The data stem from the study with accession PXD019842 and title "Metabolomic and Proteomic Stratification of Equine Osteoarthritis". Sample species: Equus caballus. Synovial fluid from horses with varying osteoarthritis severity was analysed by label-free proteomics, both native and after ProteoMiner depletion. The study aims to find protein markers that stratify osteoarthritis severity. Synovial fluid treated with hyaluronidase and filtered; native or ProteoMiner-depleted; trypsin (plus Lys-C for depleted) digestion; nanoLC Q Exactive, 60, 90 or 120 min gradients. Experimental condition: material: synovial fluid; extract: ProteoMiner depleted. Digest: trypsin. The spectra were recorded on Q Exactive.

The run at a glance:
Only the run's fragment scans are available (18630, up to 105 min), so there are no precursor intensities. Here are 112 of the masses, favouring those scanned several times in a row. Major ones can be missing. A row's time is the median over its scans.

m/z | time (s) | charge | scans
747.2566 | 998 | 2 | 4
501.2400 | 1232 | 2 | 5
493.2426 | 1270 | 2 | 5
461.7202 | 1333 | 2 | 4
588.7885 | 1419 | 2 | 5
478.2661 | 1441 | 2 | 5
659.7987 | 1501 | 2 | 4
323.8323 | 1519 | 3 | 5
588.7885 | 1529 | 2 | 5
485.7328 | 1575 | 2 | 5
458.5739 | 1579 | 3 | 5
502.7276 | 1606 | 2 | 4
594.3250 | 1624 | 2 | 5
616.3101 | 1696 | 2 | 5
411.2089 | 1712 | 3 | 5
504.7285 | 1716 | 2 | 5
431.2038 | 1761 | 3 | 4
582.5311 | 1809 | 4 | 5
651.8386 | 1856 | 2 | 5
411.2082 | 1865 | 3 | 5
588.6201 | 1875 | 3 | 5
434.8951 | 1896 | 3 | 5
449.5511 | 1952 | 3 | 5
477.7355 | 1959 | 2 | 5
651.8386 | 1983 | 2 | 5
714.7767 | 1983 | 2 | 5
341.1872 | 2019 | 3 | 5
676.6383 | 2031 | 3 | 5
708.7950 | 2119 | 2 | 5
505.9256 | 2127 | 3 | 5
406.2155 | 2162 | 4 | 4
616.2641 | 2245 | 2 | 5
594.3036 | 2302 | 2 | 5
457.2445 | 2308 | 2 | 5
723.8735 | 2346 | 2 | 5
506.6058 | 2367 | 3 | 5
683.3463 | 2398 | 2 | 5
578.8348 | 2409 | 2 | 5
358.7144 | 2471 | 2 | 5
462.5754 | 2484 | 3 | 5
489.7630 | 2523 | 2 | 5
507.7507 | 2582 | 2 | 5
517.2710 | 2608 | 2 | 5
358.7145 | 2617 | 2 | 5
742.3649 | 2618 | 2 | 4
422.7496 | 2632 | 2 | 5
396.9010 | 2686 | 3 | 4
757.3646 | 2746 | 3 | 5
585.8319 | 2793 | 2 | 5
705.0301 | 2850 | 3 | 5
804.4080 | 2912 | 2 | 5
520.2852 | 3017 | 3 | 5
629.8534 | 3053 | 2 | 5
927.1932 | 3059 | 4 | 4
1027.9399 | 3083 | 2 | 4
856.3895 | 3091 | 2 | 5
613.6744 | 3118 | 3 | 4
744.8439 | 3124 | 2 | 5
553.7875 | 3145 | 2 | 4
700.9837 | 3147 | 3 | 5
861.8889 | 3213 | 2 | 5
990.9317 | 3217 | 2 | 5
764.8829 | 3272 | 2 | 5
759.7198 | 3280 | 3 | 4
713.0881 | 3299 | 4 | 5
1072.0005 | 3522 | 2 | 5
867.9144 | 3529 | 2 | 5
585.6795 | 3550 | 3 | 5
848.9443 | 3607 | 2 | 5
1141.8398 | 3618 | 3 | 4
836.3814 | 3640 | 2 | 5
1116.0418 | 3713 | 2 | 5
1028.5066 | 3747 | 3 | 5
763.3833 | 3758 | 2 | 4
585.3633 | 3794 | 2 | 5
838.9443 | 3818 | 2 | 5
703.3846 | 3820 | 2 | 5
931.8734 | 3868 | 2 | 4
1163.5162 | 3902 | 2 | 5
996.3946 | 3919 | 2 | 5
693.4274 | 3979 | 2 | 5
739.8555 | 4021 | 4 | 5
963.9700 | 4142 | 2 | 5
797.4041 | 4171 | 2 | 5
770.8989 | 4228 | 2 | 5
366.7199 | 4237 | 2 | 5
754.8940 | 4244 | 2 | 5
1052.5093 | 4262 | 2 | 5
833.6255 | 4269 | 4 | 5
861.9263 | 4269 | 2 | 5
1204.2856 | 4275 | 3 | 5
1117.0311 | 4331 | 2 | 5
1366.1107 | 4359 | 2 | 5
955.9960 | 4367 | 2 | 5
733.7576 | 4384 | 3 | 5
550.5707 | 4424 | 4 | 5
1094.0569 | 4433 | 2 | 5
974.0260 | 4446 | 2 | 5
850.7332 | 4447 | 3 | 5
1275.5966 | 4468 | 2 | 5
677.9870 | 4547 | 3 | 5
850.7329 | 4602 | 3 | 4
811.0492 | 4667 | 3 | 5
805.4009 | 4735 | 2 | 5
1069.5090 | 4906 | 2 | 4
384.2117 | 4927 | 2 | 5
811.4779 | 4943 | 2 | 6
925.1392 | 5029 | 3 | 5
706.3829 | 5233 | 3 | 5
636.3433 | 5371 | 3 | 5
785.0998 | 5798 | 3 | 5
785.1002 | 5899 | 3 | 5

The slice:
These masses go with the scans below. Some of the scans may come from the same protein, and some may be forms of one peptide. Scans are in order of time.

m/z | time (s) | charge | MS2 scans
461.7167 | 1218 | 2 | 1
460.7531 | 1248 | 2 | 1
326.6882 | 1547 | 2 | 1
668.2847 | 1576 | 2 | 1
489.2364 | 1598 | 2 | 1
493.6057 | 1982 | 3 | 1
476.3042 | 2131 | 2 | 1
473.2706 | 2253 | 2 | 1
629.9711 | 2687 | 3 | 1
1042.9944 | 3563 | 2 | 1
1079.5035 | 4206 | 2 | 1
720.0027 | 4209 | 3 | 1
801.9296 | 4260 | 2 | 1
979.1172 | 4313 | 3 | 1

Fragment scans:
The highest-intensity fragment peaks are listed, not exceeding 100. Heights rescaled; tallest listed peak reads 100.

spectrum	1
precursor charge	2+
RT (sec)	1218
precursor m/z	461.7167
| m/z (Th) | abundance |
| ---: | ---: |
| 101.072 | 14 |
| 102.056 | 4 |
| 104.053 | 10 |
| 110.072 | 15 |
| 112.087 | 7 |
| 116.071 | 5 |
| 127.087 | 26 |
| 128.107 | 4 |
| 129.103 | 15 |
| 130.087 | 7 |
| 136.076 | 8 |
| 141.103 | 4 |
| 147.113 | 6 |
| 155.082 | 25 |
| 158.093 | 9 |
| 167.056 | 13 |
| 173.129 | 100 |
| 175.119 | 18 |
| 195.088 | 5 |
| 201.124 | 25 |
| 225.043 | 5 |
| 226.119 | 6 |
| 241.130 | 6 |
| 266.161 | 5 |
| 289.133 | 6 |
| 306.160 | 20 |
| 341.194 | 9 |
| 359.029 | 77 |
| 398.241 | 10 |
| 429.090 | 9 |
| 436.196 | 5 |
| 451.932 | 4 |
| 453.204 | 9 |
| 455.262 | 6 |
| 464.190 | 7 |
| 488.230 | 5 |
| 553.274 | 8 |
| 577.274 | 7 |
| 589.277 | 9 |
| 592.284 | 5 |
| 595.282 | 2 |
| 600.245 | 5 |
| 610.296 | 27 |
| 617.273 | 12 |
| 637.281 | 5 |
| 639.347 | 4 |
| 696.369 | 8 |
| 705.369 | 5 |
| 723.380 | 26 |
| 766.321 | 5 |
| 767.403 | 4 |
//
Peaks accounted for: 175.119 y1 +R, 306.160 y2 +M, 637.281 y5 +MAE, 766.321 y6 +E, 488.230 b4, 617.273 b5 +E, 158.093 y1-NH3, 289.133 y2-NH3, 600.245 b5-NH3, 589.277 a5, 453.204 precursor-NH3++, 102.056 imm(E), 104.053 imm(M), 112.087 imm(R-NH3)
Best hit: REMAEMR (high, 99%)

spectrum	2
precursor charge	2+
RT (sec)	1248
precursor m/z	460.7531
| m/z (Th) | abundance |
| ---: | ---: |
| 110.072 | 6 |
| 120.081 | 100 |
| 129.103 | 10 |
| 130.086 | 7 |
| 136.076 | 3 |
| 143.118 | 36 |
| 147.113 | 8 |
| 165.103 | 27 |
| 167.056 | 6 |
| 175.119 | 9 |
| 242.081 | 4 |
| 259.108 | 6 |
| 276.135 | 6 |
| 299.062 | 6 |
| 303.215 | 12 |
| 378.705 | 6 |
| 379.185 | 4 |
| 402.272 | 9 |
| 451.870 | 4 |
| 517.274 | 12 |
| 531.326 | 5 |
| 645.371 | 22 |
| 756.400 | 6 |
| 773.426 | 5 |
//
Peaks accounted for: 147.113 y1 +K, 303.215 y2 +R, 531.326 y4 +LD, 645.371 y5 +N, 773.426 y6 +Q, 276.135 b2 +FQ, 129.103 y1-H2O, 130.086 y1-NH3, 756.400 y6-NH3, 378.705 y6-NH3++, 259.108 b2-NH3, 379.185 b6-NH3++, 120.081 imm(F)
Best hit: FQNLDRK (high, 98%)

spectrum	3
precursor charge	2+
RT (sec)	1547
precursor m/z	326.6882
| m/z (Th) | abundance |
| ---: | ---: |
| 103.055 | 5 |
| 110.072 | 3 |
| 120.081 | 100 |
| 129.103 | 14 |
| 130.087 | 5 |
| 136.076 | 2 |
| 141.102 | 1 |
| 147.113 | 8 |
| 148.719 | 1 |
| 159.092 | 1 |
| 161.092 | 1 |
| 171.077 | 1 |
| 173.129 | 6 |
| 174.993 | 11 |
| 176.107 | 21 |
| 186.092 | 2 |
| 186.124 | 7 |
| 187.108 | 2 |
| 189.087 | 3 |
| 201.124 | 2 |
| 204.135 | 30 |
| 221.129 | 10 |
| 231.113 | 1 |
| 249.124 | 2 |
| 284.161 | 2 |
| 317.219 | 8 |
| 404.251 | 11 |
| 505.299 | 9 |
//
Peaks accounted for: none made
Best hit: no reliable match

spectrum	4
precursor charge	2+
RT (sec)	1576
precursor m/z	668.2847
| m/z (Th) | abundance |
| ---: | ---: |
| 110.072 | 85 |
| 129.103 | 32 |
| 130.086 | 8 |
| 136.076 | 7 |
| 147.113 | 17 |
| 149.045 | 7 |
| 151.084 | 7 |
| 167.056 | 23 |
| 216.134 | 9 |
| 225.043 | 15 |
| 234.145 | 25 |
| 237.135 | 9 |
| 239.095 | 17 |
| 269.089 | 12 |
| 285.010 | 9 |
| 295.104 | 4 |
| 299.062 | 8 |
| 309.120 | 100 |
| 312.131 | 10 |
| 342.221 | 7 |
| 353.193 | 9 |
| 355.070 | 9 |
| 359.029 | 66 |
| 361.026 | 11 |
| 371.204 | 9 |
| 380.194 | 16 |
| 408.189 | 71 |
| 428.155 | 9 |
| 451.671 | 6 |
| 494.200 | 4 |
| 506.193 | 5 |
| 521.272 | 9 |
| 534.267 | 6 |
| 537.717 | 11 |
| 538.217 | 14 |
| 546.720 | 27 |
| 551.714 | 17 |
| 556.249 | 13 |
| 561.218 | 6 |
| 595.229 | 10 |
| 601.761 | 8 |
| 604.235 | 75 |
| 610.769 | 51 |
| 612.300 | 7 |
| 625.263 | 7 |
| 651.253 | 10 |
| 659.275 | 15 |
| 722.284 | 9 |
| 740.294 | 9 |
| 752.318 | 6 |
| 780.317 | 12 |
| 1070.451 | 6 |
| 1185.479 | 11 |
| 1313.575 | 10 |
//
Peaks accounted for: none made
Best hit: unknown

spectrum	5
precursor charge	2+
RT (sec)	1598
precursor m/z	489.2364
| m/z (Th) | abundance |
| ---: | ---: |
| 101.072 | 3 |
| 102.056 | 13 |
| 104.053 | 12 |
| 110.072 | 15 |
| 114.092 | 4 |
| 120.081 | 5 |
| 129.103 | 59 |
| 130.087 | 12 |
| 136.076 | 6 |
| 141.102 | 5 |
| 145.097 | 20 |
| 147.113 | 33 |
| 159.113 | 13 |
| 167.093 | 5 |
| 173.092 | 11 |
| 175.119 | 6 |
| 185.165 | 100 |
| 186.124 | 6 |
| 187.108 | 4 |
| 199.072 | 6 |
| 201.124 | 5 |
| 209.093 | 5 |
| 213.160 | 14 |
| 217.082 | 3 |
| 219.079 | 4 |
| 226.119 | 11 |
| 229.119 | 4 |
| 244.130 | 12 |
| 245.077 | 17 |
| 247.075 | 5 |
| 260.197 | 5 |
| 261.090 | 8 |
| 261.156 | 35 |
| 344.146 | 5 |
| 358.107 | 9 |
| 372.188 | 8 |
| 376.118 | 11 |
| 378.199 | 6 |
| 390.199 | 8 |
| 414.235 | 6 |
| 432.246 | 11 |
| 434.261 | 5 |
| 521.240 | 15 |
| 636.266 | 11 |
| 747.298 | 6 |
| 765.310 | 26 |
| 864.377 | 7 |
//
Peaks accounted for: 147.113 y1 +K, 261.156 y2 +N, 390.199 y3 +E, 521.240 y4 +M, 636.266 y5 +D, 765.310 y6 +E, 864.377 y7 +V, 213.160 b2 +LV, 129.103 y1-H2O, 130.087 y1-NH3, 244.130 y2-NH3, 372.188 y3-H2O, 747.298 y6-H2O, 185.165 a2, 201.124 internal-VE-CO, 217.082 internal-ED-CO, 219.079 internal-DM-CO, 229.119 internal-VE, 245.077 internal-ED, 247.075 internal-DM, 261.090 internal-ME, 344.146 internal-VED, 358.107 internal-EDM-H2O, 376.118 internal-EDM, 102.056 imm(E), 104.053 imm(M)
Best hit: LVEDMENK (high, 99%)

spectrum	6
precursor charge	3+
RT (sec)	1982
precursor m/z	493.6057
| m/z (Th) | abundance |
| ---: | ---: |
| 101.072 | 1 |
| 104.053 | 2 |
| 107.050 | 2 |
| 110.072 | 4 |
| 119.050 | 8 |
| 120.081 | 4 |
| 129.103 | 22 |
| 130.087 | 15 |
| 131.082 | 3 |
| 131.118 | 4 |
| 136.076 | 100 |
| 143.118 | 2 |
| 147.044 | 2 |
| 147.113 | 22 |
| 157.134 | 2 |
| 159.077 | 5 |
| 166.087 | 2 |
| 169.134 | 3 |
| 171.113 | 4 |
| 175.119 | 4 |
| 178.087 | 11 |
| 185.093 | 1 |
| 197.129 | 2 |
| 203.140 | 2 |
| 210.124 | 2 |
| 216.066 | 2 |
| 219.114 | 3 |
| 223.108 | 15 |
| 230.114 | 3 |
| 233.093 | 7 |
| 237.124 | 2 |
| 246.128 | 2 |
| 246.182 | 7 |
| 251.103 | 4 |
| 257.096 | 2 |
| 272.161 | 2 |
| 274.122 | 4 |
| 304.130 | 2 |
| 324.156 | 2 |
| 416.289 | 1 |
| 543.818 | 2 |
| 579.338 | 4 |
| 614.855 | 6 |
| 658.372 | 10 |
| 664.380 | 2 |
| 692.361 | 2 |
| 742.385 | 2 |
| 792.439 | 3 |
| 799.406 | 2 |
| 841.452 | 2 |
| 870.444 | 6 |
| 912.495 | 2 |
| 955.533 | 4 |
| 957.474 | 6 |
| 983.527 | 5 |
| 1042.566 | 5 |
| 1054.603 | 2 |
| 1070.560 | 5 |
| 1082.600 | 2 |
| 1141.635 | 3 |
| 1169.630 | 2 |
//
Peaks accounted for: 147.113 y1 +K, 246.182 y2 +V, 416.289 y4 +GL, 543.818 y11++, 579.338 y12++ +A, 614.855 y13++ +A, 658.372 y14++ +S, 251.103 b2 +YS, 129.103 y1-H2O, 130.087 y1-NH3, 233.093 b2-H2O, 304.130 b3-H2O, 223.108 a2, 131.082 internal-SA-CO, 143.118 internal-AV-CO, 159.077 internal-SA, 171.113 internal-AV, 230.114 internal-SAA, 136.076 imm(Y)
Best hit: YSAAVARGESAGLVK (high, 99%)

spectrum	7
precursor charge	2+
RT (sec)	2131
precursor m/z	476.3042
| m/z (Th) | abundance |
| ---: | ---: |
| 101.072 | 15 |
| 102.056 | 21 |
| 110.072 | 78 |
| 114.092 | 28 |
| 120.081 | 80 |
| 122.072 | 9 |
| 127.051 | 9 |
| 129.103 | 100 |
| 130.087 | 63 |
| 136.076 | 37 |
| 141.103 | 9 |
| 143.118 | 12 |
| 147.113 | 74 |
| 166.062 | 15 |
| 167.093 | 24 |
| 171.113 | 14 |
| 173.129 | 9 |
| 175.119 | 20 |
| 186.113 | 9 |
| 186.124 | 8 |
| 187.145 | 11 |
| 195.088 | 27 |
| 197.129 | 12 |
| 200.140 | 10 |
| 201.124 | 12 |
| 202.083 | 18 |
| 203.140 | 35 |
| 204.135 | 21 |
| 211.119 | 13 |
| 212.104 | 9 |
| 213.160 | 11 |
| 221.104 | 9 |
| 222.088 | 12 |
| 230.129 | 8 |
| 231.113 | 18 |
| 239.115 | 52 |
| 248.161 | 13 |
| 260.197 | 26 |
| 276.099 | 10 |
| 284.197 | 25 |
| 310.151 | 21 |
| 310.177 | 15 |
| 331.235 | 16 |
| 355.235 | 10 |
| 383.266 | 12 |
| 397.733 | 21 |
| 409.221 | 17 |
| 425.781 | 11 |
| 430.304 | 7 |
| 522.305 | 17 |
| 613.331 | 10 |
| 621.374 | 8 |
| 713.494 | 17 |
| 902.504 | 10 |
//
Peaks accounted for: 147.113 y1 +K, 260.197 y2 +L, 331.235 y3 +A, 430.304 y4 +V, 713.494 y7 +AVL, 425.781 y8++ +H, 239.115 b2 +TH, 310.151 b3 +A, 409.221 b4 +V, 522.305 b5 +L, 621.374 b6 +V, 129.103 y1-H2O, 130.087 y1-NH3, 221.104 b2-H2O, 211.119 a2, 284.197 internal-AVL, 383.266 internal-AVLV, 110.072 imm(H)
Best hit: THAVLVALK (high, 99%)

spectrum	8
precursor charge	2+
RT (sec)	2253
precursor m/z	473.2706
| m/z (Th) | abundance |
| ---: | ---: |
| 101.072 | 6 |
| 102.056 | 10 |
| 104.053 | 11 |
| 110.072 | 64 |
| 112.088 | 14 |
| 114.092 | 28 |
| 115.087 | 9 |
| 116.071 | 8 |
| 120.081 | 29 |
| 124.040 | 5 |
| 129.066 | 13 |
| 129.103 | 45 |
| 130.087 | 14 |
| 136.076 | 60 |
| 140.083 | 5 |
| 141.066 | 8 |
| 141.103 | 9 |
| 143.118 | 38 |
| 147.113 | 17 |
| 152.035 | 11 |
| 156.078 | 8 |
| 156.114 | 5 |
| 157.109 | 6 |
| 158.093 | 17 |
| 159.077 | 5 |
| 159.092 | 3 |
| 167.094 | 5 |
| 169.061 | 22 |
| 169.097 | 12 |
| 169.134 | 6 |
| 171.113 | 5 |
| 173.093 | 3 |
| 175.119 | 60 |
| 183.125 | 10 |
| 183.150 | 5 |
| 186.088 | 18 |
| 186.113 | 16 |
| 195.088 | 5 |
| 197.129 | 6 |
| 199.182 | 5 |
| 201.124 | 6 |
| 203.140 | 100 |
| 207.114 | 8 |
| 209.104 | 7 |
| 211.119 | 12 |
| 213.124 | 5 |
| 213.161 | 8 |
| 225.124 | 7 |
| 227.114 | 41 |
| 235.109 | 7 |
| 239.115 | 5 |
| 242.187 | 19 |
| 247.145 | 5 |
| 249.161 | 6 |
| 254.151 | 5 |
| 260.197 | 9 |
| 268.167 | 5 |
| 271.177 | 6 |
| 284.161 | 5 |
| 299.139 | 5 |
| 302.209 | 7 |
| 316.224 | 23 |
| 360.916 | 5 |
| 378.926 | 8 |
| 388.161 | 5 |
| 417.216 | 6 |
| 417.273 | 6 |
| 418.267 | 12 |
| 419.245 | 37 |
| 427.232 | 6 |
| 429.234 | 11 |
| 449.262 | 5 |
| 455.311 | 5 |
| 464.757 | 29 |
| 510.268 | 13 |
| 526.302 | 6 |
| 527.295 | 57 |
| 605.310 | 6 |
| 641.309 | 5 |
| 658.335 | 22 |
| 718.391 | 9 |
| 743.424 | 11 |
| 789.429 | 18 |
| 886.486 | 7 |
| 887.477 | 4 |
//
Peaks accounted for: 175.119 y1 +R, 419.245 y3 +ML, 605.310 y5 +AD, 718.391 y6 +I, 789.429 y7 +A, 527.295 b5, 658.335 b6 +M, 157.109 y1-H2O, 158.093 y1-NH3, 271.177 y2-NH3, 211.119 b2-NH3, 510.268 b5-NH3, 641.309 b6-NH3, 464.757 precursor-NH3++, 104.053 imm(M), 112.088 imm(R-NH3)
Best hit: RAIADMLR (high, 99%)

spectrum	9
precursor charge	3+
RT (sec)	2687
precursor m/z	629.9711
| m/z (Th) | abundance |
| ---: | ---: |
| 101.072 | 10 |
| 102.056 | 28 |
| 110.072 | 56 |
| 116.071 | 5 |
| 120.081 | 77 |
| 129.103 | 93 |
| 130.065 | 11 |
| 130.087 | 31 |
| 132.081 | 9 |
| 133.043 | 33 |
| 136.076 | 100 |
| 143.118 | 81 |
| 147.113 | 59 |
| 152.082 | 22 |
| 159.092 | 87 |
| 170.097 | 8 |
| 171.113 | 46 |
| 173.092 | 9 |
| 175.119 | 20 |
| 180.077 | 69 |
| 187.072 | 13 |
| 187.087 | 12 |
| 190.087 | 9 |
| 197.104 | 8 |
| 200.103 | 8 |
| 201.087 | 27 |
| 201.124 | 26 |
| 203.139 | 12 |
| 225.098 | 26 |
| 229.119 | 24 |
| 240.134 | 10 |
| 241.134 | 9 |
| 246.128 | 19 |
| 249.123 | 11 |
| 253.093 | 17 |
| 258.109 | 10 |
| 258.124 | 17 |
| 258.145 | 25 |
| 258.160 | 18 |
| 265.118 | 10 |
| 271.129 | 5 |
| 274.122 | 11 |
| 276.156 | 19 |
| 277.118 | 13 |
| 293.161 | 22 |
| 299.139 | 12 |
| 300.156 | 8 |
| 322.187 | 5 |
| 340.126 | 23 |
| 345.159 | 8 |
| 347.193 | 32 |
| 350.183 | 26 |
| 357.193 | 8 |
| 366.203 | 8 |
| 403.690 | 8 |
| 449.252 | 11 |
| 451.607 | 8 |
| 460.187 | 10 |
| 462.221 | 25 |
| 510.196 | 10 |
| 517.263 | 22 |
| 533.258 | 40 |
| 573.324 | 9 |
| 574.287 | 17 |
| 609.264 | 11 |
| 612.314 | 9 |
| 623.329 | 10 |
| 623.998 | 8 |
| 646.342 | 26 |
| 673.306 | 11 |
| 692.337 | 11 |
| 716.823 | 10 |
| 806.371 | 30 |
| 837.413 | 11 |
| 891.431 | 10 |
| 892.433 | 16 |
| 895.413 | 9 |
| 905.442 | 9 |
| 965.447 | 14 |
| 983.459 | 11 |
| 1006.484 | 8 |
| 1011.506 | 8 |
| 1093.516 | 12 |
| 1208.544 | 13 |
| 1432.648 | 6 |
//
Peaks accounted for: 147.113 y1 +K, 276.156 y2 +E, 347.193 y3 +A, 462.221 y4 +D, 533.258 y5 +A, 646.342 y6 +L, 806.371 y7 +C(cam), 403.690 y7++, 905.442 y8 +V, 1006.484 y9 +T, 1093.516 y10 +S, 1208.544 y11 +D, 673.306 y12++ +H, 1432.648 y13 +S, 716.823 y13++, 171.113 b2 +VA, 357.193 b3 +W, 983.459 b9, 129.103 y1-H2O, 130.087 y1-NH3, 258.145 y2-H2O, 258.124 y5-H2O++, 965.447 b9-H2O, 143.118 a2, 258.109 internal-ADA, 300.156 internal-LAD, 340.126 internal-SHD, 345.159 internal-C(cam)LA, 460.187 internal-C(cam)LAD, 102.056 imm(E), 110.072 imm(H), 133.043 imm(C(cam)), 159.092 imm(W)
Best hit: VAWVSHDSTVC(cam)LADAEK (high, 99%)

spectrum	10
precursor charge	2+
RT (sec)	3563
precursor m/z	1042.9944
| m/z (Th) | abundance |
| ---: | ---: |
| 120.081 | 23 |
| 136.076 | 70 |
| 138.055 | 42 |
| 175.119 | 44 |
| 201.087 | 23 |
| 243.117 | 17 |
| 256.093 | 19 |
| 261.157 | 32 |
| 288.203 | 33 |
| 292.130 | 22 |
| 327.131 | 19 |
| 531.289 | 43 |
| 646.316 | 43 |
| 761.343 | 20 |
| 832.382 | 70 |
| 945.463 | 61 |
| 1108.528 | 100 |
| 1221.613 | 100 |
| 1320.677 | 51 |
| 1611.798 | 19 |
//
Peaks accounted for: 175.119 y1 +R, 288.203 y2 +I, 531.289 y4 +NE, 646.316 y5 +D, 761.343 y6 +D, 832.382 y7 +A, 945.463 y8 +I, 1108.528 y9 +Y, 1221.613 y10 +L, 1320.677 y11 +V, 1611.798 y13 +YQ, 201.087 b2 +AE, 327.131 b4-H2O, 292.130 internal-YQ, 136.076 imm(Y)
Best hit: AEGSEYQVLYIADDNEIR (high, 99%)

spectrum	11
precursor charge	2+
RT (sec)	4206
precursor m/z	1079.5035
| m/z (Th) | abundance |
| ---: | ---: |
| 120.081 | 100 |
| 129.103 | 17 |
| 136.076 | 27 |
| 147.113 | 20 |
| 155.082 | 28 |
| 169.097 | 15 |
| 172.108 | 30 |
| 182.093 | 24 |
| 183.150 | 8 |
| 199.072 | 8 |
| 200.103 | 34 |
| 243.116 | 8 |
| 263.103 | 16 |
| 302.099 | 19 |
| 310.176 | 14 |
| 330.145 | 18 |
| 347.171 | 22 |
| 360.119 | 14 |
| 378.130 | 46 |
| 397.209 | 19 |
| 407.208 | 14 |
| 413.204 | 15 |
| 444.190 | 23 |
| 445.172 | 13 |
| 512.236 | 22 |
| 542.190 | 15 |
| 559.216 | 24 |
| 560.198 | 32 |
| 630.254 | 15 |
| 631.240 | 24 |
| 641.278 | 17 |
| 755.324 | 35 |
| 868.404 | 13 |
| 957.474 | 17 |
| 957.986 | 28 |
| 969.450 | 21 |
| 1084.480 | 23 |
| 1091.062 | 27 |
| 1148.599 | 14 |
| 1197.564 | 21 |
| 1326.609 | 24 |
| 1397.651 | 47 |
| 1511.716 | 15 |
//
Peaks accounted for: 147.113 y1 +K, 310.176 y2 +Y, 397.209 y3 +S, 512.236 y4 +D, 641.278 y5 +E, 755.324 y6 +N, 868.404 y7 +L, 969.450 y8 +T, 1084.480 y9 +D, 1197.564 y10 +L, 1326.609 y11 +E, 1397.651 y12 +A, 200.103 b2 +QA, 347.171 b3 +F, 129.103 y1-H2O, 182.093 b2-H2O, 330.145 b3-NH3, 444.190 b4-H2O, 445.172 b4-NH3, 559.216 b5-H2O, 560.198 b5-NH3, 630.254 b6-H2O, 631.240 b6-NH3, 172.108 a2, 263.103 internal-FD, 302.099 internal-DDA, 378.130 internal-FDD, 120.081 imm(F), 136.076 imm(Y)
Best hit: QAFDDAIAELDTLNEDSYK (high, 99%)

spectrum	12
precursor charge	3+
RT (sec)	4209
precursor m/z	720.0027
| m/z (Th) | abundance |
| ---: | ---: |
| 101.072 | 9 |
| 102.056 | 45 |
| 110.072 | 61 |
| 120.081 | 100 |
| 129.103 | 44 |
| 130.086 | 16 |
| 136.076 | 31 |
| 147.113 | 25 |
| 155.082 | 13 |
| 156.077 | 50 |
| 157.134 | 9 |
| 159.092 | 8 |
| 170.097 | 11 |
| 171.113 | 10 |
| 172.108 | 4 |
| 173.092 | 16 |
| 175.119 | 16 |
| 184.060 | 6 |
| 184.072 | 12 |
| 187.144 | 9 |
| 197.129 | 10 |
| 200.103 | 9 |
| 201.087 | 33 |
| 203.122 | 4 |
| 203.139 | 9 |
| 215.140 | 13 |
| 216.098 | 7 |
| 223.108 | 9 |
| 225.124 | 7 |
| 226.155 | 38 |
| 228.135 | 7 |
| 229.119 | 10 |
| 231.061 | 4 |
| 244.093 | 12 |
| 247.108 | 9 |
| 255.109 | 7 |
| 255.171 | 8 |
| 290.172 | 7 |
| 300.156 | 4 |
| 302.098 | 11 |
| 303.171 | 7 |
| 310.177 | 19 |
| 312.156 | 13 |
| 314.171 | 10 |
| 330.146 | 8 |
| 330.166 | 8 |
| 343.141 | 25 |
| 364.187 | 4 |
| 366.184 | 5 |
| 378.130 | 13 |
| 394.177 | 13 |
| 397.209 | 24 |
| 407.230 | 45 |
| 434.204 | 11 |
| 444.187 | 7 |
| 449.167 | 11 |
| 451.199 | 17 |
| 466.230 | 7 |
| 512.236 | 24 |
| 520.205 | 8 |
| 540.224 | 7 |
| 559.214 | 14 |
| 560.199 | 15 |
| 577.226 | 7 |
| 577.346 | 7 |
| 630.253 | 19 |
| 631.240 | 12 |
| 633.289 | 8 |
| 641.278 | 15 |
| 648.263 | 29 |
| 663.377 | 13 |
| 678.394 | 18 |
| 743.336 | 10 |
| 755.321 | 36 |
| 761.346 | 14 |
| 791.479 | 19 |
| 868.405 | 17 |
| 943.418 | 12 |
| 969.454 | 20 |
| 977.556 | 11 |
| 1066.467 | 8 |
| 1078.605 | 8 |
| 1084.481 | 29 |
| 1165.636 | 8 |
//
Same neutral mass as scan 11, at another charge and at about the same time. Shared peaks include that scan's y2, y3, y4, y5, y6, y7, y8 and y9.
Peaks accounted for: 147.113 y1 +K, 310.177 y2 +Y, 397.209 y3 +S, 512.236 y4 +D, 641.278 y5 +E, 755.321 y6 +N, 868.405 y7 +L, 969.454 y8 +T, 1084.481 y9 +D, 200.103 b2 +QA, 577.226 b5 +FDD, 648.263 b6 +A, 761.346 b7 +I, 129.103 y1-H2O, 130.086 y1-NH3, 1066.467 y9-H2O, 330.146 b3-NH3, 444.187 b4-H2O, 559.214 b5-H2O, 560.199 b5-NH3, 630.253 b6-H2O, 631.240 b6-NH3, 743.336 b7-H2O, 943.418 b9-H2O, 101.072 a1, 172.108 a2, 300.156 internal-DAI, 302.098 internal-DDA, 312.156 internal-LDT-H2O, 314.171 internal-IAE, 330.166 internal-LDT, 378.130 internal-FDD, 449.167 internal-AFDD, 102.056 imm(E), 120.081 imm(F), 136.076 imm(Y)
Best hit: QAFDDAIAELDTLNEDSYK (high, 99%)
Further peaks fit a co-eluting peptide: GGSASTWLTAFALR, charge 2, m/z 719.38; its peaks: 175.119 y1, 577.346 y5, 678.394 y6, 791.479 y7, 977.556 y8, 1078.605 y9, 1165.636 y10

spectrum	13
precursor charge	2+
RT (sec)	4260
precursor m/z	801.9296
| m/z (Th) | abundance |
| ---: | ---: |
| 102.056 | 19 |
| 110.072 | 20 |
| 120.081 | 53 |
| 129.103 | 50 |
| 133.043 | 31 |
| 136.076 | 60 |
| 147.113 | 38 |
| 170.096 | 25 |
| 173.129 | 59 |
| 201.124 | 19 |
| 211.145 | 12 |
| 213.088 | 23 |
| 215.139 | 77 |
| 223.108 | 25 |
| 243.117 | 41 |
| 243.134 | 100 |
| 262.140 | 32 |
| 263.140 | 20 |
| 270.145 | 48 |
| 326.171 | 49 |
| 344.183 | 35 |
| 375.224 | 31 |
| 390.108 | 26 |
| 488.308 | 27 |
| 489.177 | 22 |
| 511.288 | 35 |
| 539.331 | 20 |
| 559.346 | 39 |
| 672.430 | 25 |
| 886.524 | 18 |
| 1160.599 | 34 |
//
Peaks accounted for: 147.113 y1 +K, 262.140 y2 +D, 375.224 y3 +L, 488.308 y4 +L, 559.346 y5 +A, 672.430 y6 +L, 886.524 y8 +DV, 1160.599 y10 +C(cam)N, 243.134 b2 +LE, 344.183 b3 +T, 129.103 y1-H2O, 326.171 b3-H2O, 215.139 a2, 173.129 internal-TV-CO, 201.124 internal-TV, 390.108 internal-C(cam)ND, 489.177 internal-VC(cam)ND, 102.056 imm(E), 133.043 imm(C(cam))
Best hit: LETVC(cam)NDVLALLDK (high, 99%)

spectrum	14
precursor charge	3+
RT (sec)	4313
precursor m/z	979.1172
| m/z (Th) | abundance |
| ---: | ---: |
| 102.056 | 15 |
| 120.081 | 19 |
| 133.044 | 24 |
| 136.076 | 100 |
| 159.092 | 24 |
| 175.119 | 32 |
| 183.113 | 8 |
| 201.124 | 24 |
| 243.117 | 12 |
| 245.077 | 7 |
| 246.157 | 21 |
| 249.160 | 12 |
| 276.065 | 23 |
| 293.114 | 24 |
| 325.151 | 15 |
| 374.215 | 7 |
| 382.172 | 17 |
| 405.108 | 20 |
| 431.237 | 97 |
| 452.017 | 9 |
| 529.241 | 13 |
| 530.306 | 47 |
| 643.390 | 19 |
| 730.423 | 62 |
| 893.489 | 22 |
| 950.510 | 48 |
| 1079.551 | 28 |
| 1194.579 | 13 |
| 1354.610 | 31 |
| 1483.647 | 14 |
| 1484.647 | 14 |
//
Peaks accounted for: 175.119 y1 +R, 246.157 y2 +A, 374.215 y3 +Q, 431.237 y4 +G, 530.306 y5 +V, 643.390 y6 +L, 730.423 y7 +S, 893.489 y8 +Y, 950.510 y9 +G, 1079.551 y10 +E, 1194.579 y11 +D, 1354.610 y12 +C(cam), 1483.647 y13 +E, 325.151 b3-H2O, 382.172 b4-H2O, 529.241 b5-H2O, 102.056 a1, 201.124 a2, 245.077 internal-DE, 276.065 internal-C(cam)D, 293.114 internal-YE, 405.108 internal-EC(cam)D, 120.081 imm(F), 133.044 imm(C(cam)), 136.076 imm(Y), 159.092 imm(W), 1484.647 y13 isotope
Best hit: EVNGFWTNEVLYEC(cam)DEGYSLVGQAR (high, 99%)

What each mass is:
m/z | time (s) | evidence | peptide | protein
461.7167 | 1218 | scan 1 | REMAEMR | LMNA
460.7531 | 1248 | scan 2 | FQNLDRK | ARPC1B
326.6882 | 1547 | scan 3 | no label | -
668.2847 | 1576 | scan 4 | no label | -
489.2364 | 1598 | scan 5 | LVEDMENK | CAPZB
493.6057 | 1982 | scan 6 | YSAAVARGESAGLVK | ITIH4
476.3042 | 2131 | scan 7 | THAVLVALK | PSMA1
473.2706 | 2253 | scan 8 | RAIADMLR | TLN1
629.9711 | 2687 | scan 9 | VAWVSHDSTVC(cam)LADAEK | ARPC1B
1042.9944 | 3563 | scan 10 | AEGSEYQVLYIADDNEIR | LRP1
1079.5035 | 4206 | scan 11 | QAFDDAIAELDTLNEDSYK | 14-3-3 protein eta-like protein (K9KAK3)
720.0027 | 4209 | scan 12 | QAFDDAIAELDTLNEDSYK | 14-3-3 protein eta-like protein (K9KAK3)
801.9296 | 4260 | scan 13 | LETVC(cam)NDVLALLDK | 14-3-3 protein eta-like protein (K9KAK3)
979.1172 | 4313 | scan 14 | EVNGFWTNEVLYEC(cam)DEGYSLVGQAR | C4BPA

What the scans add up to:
- Scans 2 and 9: 2 peptides of Actin related protein 2/3 complex subunit 1B (ARPC1B, F6RKT2). These scans cover residues 267-283 and 352-358 of its 422 residues.
- Scans 11, 12 and 13: 2 peptides of 14-3-3 protein eta-like protein (K9KAK3). These scans cover residues 30-43 and 136-154 of its 183 residues.